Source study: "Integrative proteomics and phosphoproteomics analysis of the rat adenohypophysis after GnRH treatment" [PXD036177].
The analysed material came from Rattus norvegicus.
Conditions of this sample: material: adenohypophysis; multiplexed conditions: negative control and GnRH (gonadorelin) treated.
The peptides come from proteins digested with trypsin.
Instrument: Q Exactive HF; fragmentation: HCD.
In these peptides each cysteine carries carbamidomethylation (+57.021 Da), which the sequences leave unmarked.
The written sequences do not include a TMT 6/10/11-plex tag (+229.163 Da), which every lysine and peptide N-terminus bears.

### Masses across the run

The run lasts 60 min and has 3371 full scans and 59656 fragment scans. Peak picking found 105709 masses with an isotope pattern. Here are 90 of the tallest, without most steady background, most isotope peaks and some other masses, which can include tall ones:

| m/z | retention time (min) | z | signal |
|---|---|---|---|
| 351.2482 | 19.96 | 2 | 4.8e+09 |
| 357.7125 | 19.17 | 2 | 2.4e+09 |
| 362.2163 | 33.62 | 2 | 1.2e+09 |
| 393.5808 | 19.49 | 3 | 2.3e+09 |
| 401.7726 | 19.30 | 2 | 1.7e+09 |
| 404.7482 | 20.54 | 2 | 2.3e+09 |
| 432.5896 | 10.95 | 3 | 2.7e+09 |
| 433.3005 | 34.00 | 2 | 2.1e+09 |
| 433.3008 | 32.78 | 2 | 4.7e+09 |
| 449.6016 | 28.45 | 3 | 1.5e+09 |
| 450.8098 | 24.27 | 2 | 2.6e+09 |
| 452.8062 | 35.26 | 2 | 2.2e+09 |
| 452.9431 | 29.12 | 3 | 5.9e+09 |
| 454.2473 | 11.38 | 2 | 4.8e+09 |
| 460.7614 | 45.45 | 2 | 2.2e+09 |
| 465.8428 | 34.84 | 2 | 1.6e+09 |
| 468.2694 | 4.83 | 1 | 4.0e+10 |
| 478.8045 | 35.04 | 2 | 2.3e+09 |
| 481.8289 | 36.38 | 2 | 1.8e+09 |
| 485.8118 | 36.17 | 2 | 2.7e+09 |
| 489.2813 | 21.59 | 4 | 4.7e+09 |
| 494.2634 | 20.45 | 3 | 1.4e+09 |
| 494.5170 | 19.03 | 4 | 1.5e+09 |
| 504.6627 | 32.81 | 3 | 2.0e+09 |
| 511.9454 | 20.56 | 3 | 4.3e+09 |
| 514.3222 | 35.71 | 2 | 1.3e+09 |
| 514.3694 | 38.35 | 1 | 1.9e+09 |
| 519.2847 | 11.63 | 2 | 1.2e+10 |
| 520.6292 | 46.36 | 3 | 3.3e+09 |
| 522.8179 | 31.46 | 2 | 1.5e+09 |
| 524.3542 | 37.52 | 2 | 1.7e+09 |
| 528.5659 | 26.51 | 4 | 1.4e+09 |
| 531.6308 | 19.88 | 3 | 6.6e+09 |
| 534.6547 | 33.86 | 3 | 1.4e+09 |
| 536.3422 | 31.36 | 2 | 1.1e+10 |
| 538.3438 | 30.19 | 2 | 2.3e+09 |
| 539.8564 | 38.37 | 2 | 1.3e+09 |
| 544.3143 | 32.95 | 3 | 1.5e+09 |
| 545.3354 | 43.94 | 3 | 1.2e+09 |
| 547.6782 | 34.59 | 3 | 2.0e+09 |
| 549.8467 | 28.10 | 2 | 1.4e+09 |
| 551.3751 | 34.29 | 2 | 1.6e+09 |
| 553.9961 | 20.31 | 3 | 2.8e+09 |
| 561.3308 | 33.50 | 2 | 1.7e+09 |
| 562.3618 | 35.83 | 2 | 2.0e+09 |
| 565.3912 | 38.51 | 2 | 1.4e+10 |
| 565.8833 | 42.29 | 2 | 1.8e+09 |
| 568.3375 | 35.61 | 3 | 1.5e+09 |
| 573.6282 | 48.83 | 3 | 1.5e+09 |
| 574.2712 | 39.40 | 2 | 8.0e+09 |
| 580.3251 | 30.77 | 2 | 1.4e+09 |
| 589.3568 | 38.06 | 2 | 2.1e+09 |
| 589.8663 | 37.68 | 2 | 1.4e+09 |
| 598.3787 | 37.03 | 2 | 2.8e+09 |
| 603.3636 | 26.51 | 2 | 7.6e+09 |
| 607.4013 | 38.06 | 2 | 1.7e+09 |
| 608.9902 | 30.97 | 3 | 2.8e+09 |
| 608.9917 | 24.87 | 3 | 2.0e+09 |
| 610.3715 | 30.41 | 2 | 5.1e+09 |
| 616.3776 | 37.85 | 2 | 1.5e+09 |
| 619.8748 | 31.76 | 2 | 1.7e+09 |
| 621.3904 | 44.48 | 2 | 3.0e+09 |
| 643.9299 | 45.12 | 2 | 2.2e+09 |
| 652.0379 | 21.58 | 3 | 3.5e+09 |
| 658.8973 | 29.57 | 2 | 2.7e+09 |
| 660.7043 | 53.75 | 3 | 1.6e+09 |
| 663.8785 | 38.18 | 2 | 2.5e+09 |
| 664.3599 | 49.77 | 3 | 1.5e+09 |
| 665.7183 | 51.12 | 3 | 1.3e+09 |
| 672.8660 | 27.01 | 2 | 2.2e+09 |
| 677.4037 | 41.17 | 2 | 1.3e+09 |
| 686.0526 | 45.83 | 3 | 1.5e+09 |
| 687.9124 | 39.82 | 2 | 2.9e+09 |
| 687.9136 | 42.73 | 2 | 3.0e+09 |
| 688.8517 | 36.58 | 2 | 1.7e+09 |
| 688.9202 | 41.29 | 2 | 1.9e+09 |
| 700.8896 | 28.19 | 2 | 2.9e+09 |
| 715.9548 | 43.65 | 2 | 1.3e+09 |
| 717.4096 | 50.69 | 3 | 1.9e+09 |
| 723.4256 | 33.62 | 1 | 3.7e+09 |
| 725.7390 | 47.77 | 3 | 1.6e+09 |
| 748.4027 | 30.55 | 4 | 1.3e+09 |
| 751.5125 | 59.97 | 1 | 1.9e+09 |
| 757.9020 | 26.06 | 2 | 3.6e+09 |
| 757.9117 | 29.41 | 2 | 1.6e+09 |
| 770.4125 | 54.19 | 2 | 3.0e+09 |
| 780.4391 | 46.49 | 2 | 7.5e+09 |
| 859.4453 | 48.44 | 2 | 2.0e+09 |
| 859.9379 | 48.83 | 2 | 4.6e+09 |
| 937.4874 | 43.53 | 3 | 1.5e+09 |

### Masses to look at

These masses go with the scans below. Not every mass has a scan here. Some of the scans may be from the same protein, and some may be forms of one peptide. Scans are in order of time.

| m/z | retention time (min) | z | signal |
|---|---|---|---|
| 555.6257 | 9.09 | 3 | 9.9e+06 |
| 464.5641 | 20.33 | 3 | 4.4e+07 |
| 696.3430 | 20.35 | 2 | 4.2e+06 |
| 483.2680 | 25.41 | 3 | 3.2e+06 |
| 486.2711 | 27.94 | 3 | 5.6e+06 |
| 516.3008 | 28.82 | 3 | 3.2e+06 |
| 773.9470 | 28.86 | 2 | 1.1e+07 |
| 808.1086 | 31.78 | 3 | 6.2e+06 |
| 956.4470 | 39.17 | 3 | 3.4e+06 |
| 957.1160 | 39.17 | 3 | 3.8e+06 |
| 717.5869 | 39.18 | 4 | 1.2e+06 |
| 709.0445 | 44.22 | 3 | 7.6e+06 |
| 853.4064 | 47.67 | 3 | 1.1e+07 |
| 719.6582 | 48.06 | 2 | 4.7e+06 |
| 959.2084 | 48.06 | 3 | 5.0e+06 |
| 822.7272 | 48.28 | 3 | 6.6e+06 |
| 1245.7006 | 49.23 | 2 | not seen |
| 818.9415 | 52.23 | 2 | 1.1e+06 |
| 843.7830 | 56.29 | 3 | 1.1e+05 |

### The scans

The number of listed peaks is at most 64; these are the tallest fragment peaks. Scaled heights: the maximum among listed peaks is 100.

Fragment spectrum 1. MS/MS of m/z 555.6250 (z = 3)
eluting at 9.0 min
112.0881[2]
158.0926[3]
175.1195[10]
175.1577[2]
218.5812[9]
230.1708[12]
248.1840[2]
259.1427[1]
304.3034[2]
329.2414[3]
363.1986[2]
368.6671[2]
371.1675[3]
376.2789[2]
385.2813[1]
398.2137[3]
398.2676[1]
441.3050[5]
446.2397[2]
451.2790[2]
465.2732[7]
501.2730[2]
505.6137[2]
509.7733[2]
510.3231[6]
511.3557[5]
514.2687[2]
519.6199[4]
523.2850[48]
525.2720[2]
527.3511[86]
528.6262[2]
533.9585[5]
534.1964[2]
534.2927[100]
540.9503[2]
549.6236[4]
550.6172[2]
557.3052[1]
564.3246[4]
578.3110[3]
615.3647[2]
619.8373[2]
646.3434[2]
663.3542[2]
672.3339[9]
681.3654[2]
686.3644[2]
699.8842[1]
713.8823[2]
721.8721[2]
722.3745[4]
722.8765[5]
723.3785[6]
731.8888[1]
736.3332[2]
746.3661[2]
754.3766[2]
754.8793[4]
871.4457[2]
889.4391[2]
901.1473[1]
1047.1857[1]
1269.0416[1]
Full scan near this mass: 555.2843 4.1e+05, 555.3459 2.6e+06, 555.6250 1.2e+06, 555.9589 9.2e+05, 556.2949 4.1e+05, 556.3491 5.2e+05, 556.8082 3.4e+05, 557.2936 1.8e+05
Proposed peptide: VAQSTGRPEM(+15.99)STR
Posterior probability: 0.90
Marked peaks: precursor-CH4SO+++ = 534.2927 | intact tag = 230.1708 | y1 = 175.1195 | y6-CH4SO = 672.3339 | b7++ = 465.2732 | b3-H2O = 510.3231 | precursor-H2O+++ = 549.6236 | y1-NH3 = 158.0926 | b1 = 329.2414 | b9++ = 578.3110 | imm. R-NH3 = 112.0881 | b4 = 615.3647 | y6 = 736.3332 | y4-CH4SO = 446.2397 | y6++ = 368.6671 | y3 = 363.1986 | y2-NH3 = 259.1427

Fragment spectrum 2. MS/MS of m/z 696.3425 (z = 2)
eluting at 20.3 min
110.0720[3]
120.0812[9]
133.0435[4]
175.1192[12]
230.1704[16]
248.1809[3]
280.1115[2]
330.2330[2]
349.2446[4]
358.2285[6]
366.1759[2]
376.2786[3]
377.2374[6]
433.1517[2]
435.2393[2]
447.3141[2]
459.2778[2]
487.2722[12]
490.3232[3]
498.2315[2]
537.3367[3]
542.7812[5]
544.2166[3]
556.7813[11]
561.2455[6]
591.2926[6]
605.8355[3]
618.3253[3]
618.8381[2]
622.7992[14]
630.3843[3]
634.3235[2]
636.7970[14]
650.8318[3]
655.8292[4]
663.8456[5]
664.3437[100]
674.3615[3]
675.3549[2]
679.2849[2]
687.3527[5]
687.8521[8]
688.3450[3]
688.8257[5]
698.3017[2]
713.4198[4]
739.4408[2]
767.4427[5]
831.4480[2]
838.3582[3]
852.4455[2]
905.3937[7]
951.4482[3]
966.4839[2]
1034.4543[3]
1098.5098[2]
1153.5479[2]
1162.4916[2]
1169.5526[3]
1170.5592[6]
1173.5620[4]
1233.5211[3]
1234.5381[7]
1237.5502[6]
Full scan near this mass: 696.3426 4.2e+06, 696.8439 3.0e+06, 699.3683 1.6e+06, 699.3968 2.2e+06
Proposed peptide: FLGM(+15.99)HPCER
Posterior probability: 0.90
Marked peaks: precursor-CH4SO++ = 664.3437 | intact tag = 230.1704 | y1 = 175.1192 | imm. F = 120.0812 | b1 = 377.2374 | y4 = 561.2455 | b5-CH4SO = 767.4427 | a1 = 349.2446 | imm. C(cam) = 133.0435 | y7-CH4SO = 838.3582 | imm. H = 110.0720 | y8-CH4SO = 951.4482 | b2 = 490.3232 | b4-CH4SO = 630.3843 | y4-NH3 = 544.2166 | b5 = 831.4480 | y5 = 698.3017

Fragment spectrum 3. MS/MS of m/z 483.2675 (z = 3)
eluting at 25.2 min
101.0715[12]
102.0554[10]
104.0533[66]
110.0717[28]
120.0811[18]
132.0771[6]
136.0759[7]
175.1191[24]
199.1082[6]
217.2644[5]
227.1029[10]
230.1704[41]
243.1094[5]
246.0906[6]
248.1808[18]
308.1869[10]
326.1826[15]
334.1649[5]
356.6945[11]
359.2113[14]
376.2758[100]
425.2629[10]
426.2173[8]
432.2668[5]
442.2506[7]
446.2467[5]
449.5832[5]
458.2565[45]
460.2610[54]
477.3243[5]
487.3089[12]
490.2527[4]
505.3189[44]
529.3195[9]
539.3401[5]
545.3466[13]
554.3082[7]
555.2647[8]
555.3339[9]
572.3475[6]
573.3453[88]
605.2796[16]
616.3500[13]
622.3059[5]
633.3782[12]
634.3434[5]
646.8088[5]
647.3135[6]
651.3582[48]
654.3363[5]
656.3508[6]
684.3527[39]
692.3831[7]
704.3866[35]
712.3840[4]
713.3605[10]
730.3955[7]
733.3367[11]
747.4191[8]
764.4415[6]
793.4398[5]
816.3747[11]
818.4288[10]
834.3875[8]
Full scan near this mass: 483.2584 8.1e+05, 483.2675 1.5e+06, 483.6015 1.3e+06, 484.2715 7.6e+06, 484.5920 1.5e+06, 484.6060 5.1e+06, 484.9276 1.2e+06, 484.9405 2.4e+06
Proposed peptide: NNPEIPELHR
Posterior probability: 0.99
Marked peaks: y5 = 651.3582 | b2 = 458.2565 | intact tag = 230.1704 | b4 = 684.3527 | imm. H = 110.0717 | y1 = 175.1191 | y5++ = 326.1826 | imm. E = 102.0554 | y3 = 425.2629 | y6-NH3 = 747.4191 | y4 = 554.3082 | y6 = 764.4415

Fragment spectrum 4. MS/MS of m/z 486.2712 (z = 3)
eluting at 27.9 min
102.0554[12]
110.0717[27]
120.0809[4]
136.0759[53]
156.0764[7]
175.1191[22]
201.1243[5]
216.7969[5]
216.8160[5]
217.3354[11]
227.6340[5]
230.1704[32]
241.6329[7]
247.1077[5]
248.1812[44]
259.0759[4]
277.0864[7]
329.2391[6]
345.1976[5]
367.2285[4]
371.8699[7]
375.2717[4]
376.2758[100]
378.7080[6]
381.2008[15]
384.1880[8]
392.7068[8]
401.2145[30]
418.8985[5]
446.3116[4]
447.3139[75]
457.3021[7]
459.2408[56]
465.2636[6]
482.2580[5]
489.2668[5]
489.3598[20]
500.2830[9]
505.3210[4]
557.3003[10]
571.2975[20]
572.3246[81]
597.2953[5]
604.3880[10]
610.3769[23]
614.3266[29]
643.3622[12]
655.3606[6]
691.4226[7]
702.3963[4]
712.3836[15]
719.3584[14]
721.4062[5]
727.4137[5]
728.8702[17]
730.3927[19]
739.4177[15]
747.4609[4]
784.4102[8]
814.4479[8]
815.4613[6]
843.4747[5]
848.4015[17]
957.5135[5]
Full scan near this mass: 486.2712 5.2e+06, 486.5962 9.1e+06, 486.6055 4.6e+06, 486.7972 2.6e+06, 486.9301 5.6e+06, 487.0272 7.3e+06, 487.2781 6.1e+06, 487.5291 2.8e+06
Proposed peptide: VQDASLNVPER
Posterior probability: 0.75
Marked peaks: b3 = 572.3246 | intact tag = 230.1704 | y3 = 401.2145 | y5 = 614.3266 | y1 = 175.1191 | b5 = 730.3927 | b5-H2O = 712.3836 | imm. E = 102.0554 | b4 = 643.3622 | y4 = 500.2830 | y3-NH3 = 384.1880 | y7 = 814.4479 | b2 = 457.3021 | b1 = 329.2391 | y5-NH3 = 597.2953 | b7 = 957.5135 | y6 = 727.4137 | b6 = 843.4747 | a5 = 702.3963

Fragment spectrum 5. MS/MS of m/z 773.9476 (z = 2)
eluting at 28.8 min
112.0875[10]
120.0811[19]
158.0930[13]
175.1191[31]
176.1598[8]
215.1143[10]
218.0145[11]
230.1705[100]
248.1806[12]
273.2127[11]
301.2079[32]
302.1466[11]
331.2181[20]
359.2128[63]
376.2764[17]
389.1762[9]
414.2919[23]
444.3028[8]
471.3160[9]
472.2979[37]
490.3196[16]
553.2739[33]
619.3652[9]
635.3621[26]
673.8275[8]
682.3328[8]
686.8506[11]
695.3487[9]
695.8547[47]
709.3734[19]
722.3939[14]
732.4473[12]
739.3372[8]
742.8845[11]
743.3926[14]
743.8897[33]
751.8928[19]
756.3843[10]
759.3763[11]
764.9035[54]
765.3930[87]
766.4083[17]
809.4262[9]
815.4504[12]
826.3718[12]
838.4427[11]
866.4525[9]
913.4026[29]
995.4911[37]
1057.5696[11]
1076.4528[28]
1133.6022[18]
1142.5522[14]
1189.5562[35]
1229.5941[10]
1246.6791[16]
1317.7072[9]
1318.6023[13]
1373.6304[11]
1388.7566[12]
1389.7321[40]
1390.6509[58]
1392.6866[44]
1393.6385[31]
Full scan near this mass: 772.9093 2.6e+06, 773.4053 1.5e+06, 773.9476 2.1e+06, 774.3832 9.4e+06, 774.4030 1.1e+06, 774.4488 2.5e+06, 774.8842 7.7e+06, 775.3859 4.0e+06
Proposed peptide: AIGNTELENK
Posterior probability: 0.90
Marked peaks: intact tag = 230.1705 | b1 = 301.2079 | b2 = 414.2919 | y8 = 1133.6022 | y1 = 376.2764 | y9 = 1246.6791 | y2 = 490.3196 | b6 = 815.4504 | y4 = 732.4473 | a1 = 273.2127 | b8 = 1057.5696 | b3 = 471.3160 | y3 = 619.3652
Likely co-fragmented peptide: ELYSSGEFSSGR, charge 2, m/z 774.38; its peaks: y1 = 175.1191 | b2 = 472.2979 | y5 = 553.2739 | b3 = 635.3621 | b4 = 722.3939 | y7 = 739.3372 | b5 = 809.4262 | y8 = 826.3718 | b6 = 866.4525 | y9 = 913.4026 | b7 = 995.4911 | b8 = 1142.5522 | y11 = 1189.5562 | b9 = 1229.5941

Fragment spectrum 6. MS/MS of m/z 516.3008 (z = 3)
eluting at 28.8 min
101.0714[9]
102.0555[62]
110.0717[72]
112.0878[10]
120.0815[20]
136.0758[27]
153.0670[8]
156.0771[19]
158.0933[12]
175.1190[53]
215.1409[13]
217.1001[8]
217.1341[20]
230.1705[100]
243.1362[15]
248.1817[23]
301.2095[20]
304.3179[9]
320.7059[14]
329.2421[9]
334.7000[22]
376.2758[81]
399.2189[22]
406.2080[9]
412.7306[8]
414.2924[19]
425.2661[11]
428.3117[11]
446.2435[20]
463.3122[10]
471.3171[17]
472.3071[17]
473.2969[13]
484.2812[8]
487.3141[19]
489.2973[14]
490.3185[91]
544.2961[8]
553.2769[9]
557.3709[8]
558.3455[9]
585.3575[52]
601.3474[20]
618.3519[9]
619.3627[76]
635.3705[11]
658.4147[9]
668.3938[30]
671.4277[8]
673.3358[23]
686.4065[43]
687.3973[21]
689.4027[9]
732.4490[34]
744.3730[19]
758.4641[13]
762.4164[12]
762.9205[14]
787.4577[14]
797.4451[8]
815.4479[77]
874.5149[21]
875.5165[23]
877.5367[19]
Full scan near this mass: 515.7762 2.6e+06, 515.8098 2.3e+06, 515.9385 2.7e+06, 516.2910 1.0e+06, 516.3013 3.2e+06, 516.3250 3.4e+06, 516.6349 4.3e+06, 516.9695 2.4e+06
Same neutral mass as scan 5, at another charge and at about the same time. The peaks in common include scan 5's b1, b2, b3, b6, y1, y2, y3 and y4.
Proposed peptide: AIGNTELENK
Posterior probability: 0.99
Marked peaks: intact tag = 230.1705 | y2 = 490.3185 | y1 = 376.2758 | b6 = 815.4479 | y3 = 619.3627 | imm. E = 102.0555 | b4 = 585.3575 | b5 = 686.4065 | y4 = 732.4490 | b5-H2O = 668.3938 | b1 = 301.2095 | y3-H2O = 601.3474 | b2 = 414.2924 | b3 = 471.3171 | y2-H2O = 472.3071 | a6 = 787.4577 | y2-NH3 = 473.2969 | a5 = 658.4147 | b6-H2O = 797.4451

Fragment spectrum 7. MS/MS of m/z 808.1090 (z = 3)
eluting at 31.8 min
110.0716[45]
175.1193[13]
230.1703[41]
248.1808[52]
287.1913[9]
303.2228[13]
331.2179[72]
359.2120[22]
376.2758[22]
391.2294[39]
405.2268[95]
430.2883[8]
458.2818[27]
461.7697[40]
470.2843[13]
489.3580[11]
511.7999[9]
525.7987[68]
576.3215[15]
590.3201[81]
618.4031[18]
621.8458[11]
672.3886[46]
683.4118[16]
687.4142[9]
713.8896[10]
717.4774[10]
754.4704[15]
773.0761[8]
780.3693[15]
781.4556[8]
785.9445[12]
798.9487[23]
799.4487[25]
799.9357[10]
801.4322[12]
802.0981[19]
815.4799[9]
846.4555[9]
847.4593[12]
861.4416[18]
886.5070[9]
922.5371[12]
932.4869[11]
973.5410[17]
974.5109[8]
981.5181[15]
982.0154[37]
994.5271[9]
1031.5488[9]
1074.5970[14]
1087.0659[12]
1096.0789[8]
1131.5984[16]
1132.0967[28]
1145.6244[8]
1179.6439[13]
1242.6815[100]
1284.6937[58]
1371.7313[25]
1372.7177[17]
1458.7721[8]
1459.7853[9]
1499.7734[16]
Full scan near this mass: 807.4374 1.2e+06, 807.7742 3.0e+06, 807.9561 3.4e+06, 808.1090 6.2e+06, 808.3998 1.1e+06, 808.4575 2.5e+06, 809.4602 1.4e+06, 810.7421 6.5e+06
Proposed peptide: no reliable match

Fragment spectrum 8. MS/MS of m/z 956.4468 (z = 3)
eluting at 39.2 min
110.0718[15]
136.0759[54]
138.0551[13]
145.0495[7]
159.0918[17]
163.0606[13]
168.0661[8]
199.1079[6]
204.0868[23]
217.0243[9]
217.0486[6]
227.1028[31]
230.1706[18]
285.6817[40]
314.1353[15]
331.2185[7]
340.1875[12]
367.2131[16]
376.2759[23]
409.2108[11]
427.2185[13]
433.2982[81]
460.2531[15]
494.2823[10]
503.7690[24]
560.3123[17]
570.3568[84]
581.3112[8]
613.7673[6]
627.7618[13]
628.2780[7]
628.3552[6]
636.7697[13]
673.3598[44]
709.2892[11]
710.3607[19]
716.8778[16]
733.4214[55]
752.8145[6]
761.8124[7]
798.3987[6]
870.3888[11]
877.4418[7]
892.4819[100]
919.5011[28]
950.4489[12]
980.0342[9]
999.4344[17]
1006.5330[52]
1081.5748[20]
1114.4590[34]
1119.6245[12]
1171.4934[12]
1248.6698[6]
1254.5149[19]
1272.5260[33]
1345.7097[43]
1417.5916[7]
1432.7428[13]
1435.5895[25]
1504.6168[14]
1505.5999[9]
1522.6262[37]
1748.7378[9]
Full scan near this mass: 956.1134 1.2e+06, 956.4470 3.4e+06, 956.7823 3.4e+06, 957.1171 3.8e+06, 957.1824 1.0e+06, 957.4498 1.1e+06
Proposed peptide: TYSECEDGTYSPEISWYHGK
Posterior probability: 0.99
Marked peaks: y3 = 570.3568 | y2 = 433.2982 | y4 = 733.4214 | imm. Y = 136.0759 | y6 = 1006.5330 | y9++ = 673.3598 | y9 = 1345.7097 | y3++ = 285.6817 | b11 = 1522.6262 | b7 = 1114.4590 | b9 = 1272.5260 | internal PE = 227.1028 | y5 = 919.5011 | b10 = 1435.5895 | y6++ = 503.7690 | y1 = 376.2759 | b9-H2O = 1254.5149 | b4 = 710.3607 | intact tag = 230.1706 | imm. W = 159.0918 | b6 = 999.4344 | y7++ = 560.3123 | y10++ = 716.8778 | y4++ = 367.2131 | imm. H = 110.0718 | internal SPE = 314.1353 | y5++ = 460.2531 | b11-H2O = 1504.6168 | y10 = 1432.7428 | internal SPEI = 427.2185 | b8 = 1171.4934 | internal PEI = 340.1875 | y7 = 1119.6245 | precursor-H2O+++ = 950.4489 | b5 = 870.3888 | b2 = 494.2823 | b13 = 1748.7378 | b3 = 581.3112 | y13++ = 877.4418 | b10-H2O = 1417.5916 | b1 = 331.2185 | y11++ = 798.3987 | internal PE-CO = 199.1079 | y8 = 1248.6698

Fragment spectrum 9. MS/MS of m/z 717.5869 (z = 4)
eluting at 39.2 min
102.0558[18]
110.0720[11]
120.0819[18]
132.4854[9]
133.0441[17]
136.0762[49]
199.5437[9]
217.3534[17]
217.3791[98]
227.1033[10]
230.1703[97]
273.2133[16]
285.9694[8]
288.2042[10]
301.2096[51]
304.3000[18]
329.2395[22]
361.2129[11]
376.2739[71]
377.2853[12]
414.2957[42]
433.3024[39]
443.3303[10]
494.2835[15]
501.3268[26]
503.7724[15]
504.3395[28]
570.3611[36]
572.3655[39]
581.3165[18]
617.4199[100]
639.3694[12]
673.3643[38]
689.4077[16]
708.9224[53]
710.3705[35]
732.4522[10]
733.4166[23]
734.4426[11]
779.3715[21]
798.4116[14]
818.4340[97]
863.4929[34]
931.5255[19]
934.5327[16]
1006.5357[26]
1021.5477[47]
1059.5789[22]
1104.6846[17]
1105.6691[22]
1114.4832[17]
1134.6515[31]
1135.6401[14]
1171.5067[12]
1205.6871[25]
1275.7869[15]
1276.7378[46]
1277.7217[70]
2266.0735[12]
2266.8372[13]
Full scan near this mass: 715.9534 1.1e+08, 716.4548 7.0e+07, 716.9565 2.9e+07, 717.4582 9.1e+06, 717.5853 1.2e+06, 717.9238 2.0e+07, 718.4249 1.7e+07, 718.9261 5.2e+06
Same neutral mass as scan 8, in a different charge state and at about the same time. Shared peaks include scan 8's y1, y2, y3, y4, y6, y6++, y9++ and y11++.
Proposed peptide: TYSECEDGTYSPEISWYHGK
Posterior probability: 0.90
Marked peaks: intact tag = 230.1703 | y1 = 376.2739 | imm. Y = 136.0762 | y2 = 433.3024 | y9++ = 673.3643 | y3 = 570.3611 | y6 = 1006.5357 | y4 = 733.4166 | imm. E = 102.0558 | b3 = 581.3165 | imm. C(cam) = 133.0441 | y6++ = 503.7724 | b2 = 494.2835 | y11++ = 798.4116 | imm. H = 110.0720

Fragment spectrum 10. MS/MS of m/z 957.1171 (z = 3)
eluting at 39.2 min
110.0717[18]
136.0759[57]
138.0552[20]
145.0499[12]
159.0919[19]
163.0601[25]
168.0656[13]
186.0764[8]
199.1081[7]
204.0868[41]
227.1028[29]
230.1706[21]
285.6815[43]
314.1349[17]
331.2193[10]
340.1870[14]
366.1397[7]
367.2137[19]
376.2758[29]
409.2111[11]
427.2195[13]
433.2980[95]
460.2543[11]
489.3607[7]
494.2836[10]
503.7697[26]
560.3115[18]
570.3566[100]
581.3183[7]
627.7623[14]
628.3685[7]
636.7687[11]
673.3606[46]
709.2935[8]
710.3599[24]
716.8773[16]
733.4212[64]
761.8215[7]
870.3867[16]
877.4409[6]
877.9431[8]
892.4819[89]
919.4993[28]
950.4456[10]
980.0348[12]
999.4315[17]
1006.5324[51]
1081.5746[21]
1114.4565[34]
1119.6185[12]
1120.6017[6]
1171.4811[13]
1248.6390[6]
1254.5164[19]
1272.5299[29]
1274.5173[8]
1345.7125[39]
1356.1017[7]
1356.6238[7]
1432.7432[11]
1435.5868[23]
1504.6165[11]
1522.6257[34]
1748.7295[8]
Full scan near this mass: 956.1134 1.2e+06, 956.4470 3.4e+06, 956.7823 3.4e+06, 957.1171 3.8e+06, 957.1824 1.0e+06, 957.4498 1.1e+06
Proposed peptide: TYSECEDGTYSPEISWYHGK as its M+2 isotope
Posterior probability: 0.99
Marked peaks: y3 = 570.3566 | y2 = 433.2980 | y4 = 733.4212 | imm. Y = 136.0759 | y6 = 1006.5324 | y9++ = 673.3606 | y3++ = 285.6815 | y9 = 1345.7125 | b11 = 1522.6257 | b7 = 1114.4565 | y1 = 376.2758 | internal PE = 227.1028 | b9 = 1272.5299 | y5 = 919.4993 | y6++ = 503.7697 | b4 = 710.3599 | b10 = 1435.5868 | intact tag = 230.1706 | b9-H2O = 1254.5164 | y4++ = 367.2137 | imm. W = 159.0919 | imm. H = 110.0717 | y7++ = 560.3115 | internal SPE = 314.1349 | b6 = 999.4315 | y10++ = 716.8773 | b5 = 870.3867 | internal PEI = 340.1870 | b8 = 1171.4811 | internal SPEI = 427.2195 | y7 = 1119.6185 | y10 = 1432.7432 | y5++ = 460.2543 | b11-H2O = 1504.6165 | b2 = 494.2836 | precursor-H2O+++ = 950.4456 | b1 = 331.2193 | y13++ isotope = 877.9431 | b13 = 1748.7295 | internal PE-CO = 199.1081 | b3 = 581.3183 | y13++ = 877.4409

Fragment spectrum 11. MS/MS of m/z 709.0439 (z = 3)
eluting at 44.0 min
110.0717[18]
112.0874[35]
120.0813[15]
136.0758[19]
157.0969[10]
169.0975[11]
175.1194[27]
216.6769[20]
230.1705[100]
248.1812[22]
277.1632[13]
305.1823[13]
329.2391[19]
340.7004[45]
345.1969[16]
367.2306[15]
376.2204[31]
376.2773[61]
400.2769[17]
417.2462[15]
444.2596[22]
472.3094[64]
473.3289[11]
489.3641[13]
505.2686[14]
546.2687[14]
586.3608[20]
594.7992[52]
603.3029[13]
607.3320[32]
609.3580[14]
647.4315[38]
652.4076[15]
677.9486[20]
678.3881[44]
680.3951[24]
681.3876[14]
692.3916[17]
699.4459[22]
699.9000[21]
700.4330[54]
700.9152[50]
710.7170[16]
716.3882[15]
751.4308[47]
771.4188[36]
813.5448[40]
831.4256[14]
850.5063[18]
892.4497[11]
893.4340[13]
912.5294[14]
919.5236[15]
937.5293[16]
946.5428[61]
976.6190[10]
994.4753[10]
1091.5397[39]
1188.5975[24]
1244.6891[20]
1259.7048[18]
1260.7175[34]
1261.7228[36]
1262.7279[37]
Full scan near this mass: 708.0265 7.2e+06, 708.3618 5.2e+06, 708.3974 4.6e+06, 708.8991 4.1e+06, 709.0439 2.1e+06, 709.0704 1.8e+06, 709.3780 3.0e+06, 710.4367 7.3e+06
Proposed peptide: HLEAAVSPPYDIADLER
Posterior probability: 0.99
Marked peaks: intact tag = 230.1705 | y10++ = 594.7992 | b5 = 751.4308 | b4++ = 340.7004 | y9 = 1091.5397 | imm. R-NH3 = 112.0874 | b5++ = 376.2204 | y1 = 175.1194 | b4 = 680.3951 | y10 = 1188.5975 | imm. Y = 136.0758 | imm. H = 110.0717 | b6 = 850.5063 | b7 = 937.5293 | y6 = 716.3882 | b7-H2O = 919.5236 | y3 = 417.2462 | b1 = 367.2306 | y7 = 831.4256 | b3 = 609.3580 | y9++ = 546.2687 | b3++ = 305.1823

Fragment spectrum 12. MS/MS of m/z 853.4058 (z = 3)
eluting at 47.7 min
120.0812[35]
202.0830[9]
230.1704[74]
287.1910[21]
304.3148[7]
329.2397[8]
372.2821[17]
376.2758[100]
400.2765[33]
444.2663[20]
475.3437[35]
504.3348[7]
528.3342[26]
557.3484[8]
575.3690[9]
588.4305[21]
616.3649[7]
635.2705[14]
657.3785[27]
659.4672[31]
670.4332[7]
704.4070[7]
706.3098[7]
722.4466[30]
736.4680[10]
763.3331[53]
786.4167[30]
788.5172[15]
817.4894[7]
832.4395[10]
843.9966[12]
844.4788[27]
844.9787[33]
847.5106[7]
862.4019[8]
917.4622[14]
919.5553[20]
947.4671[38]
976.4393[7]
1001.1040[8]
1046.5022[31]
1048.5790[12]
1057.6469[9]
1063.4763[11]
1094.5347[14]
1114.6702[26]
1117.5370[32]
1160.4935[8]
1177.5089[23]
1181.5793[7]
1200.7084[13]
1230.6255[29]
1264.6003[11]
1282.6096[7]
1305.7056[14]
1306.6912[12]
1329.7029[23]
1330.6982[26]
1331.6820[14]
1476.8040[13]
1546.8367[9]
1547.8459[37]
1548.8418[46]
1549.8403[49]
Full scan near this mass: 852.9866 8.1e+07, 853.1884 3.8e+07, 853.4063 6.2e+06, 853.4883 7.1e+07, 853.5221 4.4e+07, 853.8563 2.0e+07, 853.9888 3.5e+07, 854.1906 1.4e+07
Proposed peptide: LWSSEDFSTVNSNVGAGCWGR
Posterior probability: 0.99
Marked peaks: intact tag = 230.1704 | y7 = 763.3331 | b6 = 947.4671 | imm. F = 120.0812 | y11 = 1177.5089 | b7 = 1094.5347 | y5 = 635.2705 | y10 = 1063.4763 | b9-H2O = 1264.6003 | b5 = 832.4395 | y8 = 862.4019 | y11-NH3 = 1160.4935 | y9 = 976.4393 | b8 = 1181.5793 | b9 = 1282.6096 | y6 = 706.3098 | b3 = 616.3649
Likely co-fragmented peptide: VDIIETSVKPSILEAQK, charge 3, m/z 853.19; its peaks: y1 = 376.2758 | b2 = 444.2663 | y2 = 504.3348 | b3 = 557.3484 | y3 = 575.3690 | b4 = 670.4332 | y8 = 1114.6702

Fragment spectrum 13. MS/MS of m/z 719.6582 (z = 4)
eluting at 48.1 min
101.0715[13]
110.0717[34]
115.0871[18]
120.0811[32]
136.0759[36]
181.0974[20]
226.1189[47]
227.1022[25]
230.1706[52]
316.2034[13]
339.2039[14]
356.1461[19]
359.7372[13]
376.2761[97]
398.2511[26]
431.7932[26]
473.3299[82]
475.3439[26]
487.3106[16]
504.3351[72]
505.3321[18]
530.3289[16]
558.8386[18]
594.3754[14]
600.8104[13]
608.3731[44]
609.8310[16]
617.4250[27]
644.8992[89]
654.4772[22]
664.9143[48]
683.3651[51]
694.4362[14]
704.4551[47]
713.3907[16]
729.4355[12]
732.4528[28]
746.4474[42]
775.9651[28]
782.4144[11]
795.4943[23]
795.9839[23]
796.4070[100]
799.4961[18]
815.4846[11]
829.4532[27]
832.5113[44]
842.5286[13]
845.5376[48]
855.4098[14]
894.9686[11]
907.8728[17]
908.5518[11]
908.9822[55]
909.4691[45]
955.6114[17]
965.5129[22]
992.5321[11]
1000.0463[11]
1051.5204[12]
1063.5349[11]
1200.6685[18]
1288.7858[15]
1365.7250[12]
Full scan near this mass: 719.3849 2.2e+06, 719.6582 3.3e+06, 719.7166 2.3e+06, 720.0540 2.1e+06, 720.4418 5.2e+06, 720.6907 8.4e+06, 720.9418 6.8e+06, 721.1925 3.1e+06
Proposed peptide: LDRDISTSTFPEPQLLQSIQK as its M+1 isotope
Posterior probability: 0.99
Marked peaks: b12++ = 796.4070 | y1 = 376.2761 | y2 = 504.3351 | intact tag = 230.1706 | b10++ = 683.3651 | y4 = 704.4551 | y5 = 832.5113 | y11-H2O++ = 746.4474 | imm. F = 120.0811 | y3 = 617.4250 | b15++ = 965.5129 | b9++ = 609.8310 | y2-NH3 = 487.3106 | internal PQL = 339.2039 | imm. Q = 101.0715 | b10 = 1365.7250 | y5-NH3 = 815.4846

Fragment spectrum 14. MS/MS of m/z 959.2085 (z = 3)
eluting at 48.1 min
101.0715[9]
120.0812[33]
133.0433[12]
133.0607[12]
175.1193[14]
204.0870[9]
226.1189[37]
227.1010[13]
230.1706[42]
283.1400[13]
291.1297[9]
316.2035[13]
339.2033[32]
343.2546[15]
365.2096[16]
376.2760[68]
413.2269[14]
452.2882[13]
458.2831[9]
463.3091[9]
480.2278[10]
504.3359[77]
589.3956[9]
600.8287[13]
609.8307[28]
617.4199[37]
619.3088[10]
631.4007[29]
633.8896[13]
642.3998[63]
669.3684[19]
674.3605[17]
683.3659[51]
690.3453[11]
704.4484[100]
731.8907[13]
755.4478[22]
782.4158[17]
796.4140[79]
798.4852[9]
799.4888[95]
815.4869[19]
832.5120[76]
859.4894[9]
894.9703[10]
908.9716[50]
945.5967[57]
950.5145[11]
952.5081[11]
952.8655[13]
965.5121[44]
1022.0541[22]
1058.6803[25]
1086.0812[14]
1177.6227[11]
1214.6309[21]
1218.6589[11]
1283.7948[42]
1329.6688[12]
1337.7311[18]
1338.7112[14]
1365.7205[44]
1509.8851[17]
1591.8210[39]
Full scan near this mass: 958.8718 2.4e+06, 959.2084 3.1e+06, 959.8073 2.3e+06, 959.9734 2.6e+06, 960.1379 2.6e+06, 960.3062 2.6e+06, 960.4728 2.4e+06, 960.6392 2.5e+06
Proposed peptide: LDRDISTSTFPEPQLLQSIQK as its M+1 isotope
Posterior probability: 0.99
Marked peaks: y4 = 704.4484 | b12++ = 796.4140 | y2 = 504.3359 | y5 = 832.5120 | y1 = 376.2760 | y9++ = 642.3998 | y6 = 945.5967 | b10++ = 683.3659 | b14++ = 908.9716 | b10 = 1365.7205 | b15++ = 965.5121 | intact tag = 230.1706 | y9 = 1283.7948 | b12 = 1591.8210 | y3 = 617.4199 | internal PQ = 226.1189 | imm. F = 120.0812 | internal PQL = 339.2033 | b9++ = 609.8307 | y7 = 1058.6803 | y11++ = 755.4478 | b16++ = 1022.0541 | y5-NH3 = 815.4869 | a10 = 1337.7311 | b10-H2O++ = 674.3605 | y11 = 1509.8851 | b4++ = 365.2096 | b1 = 343.2546 | b17++ = 1086.0812 | precursor-H2O+++ = 952.8655 | internal PE = 227.1010 | b11++ = 731.8907 | y9-NH3++ = 633.8896 | internal PQLL = 452.2882 | b9-H2O++ = 600.8287 | b9 = 1218.6589 | b19-NH3++ = 1177.6227 | imm. Q = 101.0715 | b2 = 458.2831

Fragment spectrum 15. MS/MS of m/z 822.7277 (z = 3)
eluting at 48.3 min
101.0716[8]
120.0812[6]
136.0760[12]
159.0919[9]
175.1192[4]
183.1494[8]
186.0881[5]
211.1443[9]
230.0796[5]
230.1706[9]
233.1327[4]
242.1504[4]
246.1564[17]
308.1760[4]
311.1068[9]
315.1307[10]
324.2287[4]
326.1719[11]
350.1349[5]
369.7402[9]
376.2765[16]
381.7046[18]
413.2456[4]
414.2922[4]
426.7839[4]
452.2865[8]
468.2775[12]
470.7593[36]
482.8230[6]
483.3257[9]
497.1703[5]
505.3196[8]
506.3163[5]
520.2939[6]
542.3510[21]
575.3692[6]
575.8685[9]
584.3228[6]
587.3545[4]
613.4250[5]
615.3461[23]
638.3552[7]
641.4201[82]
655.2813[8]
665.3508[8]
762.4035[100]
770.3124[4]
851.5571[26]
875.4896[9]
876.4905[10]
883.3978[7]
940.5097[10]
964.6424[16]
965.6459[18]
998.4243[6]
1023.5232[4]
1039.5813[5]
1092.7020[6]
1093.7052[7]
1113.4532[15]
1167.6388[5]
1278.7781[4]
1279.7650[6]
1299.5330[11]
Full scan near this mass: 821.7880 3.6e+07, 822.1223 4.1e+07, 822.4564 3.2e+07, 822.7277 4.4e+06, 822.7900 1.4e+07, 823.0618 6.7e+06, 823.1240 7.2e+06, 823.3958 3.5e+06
Proposed peptide: no peptide assigned
A peptide near this m/z would explain some peaks: AIGAVPLIQGEYM(+15.99)IPCEK, charge 3, m/z 821.79; its peaks: y1 = 376.2765 | b2 = 414.2922 | y2 = 505.3196 | b4 = 542.3510 | b5 = 641.4201 | y3 = 665.3508 | y4 = 762.4035 | b7 = 851.5571 | y5 = 875.4896 | b8 = 964.6424 | b9 = 1092.7020

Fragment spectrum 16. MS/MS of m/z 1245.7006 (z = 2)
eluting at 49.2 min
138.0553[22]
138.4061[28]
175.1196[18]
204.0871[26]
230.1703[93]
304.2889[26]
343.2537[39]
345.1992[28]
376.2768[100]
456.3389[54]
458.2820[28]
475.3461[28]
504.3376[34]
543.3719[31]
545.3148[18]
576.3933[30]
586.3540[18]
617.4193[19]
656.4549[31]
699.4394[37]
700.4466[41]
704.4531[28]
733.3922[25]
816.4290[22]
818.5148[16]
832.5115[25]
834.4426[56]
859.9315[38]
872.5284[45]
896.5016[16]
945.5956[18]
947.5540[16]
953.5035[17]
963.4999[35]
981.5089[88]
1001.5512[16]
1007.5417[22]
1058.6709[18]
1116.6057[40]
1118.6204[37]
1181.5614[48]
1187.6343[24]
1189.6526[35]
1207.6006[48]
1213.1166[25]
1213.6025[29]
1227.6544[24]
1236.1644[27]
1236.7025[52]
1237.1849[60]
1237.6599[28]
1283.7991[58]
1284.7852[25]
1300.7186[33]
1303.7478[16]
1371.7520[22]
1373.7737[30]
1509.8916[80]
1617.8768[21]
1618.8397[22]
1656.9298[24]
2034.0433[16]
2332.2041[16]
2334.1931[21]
Proposed peptide: DISTSTFPEPQLLQSIQK
Posterior probability: 0.99
Marked peaks: y1 = 376.2768 | intact tag = 230.1703 | b7 = 981.5089 | y11 = 1509.8916 | precursor-NH3++ = 1237.1849 | y9 = 1283.7991 | b6 = 834.4426 | precursor-H2O++ = 1236.7025 | b9 = 1207.6006 | b7-H2O = 963.4999 | y2 = 504.3376 | b1 = 345.1992 | y4 = 704.4531 | b2 = 458.2820 | y5 = 832.5115 | b5 = 733.3922 | b6-H2O = 816.4290 | y3 = 617.4193 | b3 = 545.3148 | y7 = 1058.6709 | y6 = 945.5956

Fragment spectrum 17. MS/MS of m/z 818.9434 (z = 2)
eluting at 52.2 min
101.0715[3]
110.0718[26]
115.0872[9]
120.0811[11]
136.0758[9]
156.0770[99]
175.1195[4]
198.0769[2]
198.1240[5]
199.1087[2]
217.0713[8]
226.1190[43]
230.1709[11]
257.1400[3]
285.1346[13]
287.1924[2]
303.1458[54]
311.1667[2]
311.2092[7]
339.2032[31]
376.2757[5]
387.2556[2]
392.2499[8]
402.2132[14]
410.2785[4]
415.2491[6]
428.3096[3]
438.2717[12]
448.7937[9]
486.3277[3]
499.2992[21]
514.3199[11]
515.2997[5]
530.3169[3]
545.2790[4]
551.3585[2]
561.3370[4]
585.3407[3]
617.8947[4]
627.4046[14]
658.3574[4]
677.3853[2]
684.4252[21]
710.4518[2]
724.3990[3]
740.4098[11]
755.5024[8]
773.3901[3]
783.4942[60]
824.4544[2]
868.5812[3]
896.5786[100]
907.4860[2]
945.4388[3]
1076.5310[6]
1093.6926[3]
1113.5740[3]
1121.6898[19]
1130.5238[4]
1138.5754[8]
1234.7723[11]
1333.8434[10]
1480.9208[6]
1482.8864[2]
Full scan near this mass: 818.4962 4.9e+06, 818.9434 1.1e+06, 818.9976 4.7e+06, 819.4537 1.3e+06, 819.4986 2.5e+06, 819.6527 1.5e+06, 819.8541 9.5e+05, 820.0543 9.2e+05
Proposed peptide: SLMYWLDPNLR
Posterior probability: 0.45
Marked peaks: y4 = 499.2992 | intact tag = 230.1709 | imm. Y = 136.0758 | b7 = 1138.5754 | y8 = 1076.5310 | b3 = 561.3370 | y1 = 175.1195 | b4 = 724.3990

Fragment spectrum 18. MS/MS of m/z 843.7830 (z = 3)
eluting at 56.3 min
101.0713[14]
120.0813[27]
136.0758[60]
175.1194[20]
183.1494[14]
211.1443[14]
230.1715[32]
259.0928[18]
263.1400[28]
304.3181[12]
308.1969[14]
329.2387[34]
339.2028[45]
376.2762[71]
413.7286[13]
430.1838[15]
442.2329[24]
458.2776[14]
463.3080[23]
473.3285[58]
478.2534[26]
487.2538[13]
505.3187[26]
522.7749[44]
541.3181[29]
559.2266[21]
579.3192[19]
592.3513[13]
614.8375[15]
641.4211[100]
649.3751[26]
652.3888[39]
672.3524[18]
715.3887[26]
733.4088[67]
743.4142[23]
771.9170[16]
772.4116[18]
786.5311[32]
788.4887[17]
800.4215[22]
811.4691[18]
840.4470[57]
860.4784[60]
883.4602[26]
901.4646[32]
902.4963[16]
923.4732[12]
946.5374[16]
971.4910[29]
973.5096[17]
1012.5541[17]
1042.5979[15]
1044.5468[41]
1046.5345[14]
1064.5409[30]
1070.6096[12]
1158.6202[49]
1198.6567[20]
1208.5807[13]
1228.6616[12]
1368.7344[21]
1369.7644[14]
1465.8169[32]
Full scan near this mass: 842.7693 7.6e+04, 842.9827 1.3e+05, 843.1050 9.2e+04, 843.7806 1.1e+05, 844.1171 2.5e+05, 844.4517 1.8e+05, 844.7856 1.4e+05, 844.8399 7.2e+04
Proposed peptide: VPDMQTYPPLPDIFLDSVPR
Posterior probability: 0.99
Marked peaks: y13++ = 733.4088 | imm. Y = 136.0758 | y10 = 1158.6202 | y9-NH3++ = 522.7749 | y9-NH3 = 1044.5468 | b1 = 329.2387 | intact tag = 230.1715 | y13 = 1465.8169 | b6 = 901.4646 | b7 = 1064.5409 | b3 = 541.3181 | imm. F = 120.0813 | b6-H2O = 883.4602 | b5 = 800.4215 | y12 = 1368.7344 | y1 = 175.1194 | b4 = 672.3524 | y8 = 946.5374 | b7-H2O = 1046.5345 | internal PPL = 308.1969 | imm. Q = 101.0713 | y4 = 458.2776

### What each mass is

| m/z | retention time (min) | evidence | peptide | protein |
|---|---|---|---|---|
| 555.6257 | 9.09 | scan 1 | VAQSTGRPEM(+15.99)STR | Igtp |
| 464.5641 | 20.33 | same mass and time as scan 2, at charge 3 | FLGM(+15.99)HPCER | Copg1 |
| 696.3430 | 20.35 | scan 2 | FLGM(+15.99)HPCER | Copg1 |
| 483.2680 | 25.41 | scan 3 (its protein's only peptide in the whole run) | NNPEIPELHR | Ddx31 (rests on one peptide) |
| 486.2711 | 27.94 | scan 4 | VQDASLNVPER (uncertain) | - |
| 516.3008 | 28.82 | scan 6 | AIGNTELENK | Mtrex |
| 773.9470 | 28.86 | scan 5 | AIGNTELENK | Mtrex |
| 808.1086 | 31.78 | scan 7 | unlabelled | - |
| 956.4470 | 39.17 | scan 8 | TYSECEDGTYSPEISWYHGK | Ptdss1 |
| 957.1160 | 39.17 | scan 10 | TYSECEDGTYSPEISWYHGK as its M+2 isotope | Ptdss1 |
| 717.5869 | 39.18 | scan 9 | TYSECEDGTYSPEISWYHGK | Ptdss1 |
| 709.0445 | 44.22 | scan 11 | HLEAAVSPPYDIADLER | Igtp |
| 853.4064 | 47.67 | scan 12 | LWSSEDFSTVNSNVGAGCWGR | Galc |
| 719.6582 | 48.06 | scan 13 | LDRDISTSTFPEPQLLQSIQK as its M+1 isotope | Igtp |
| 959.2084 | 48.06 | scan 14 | LDRDISTSTFPEPQLLQSIQK as its M+1 isotope | Igtp |
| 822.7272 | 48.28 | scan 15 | unlabelled | - |
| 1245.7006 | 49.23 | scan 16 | DISTSTFPEPQLLQSIQK | Igtp |
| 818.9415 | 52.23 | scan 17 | SLMYWLDPNLR (only a guess) | Ptdss1, if the peptide is right |
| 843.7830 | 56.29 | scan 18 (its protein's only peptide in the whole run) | VPDMQTYPPLPDIFLDSVPR | Samd8 (rests on one peptide) |

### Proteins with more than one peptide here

- Scans 1, 11, 13, 14 and 16: 4 peptides of Ac2-233 (Igtp, Q7TPJ1). These scans cover residues 709-729, 805-821 and 840-852 of its 1431 residues.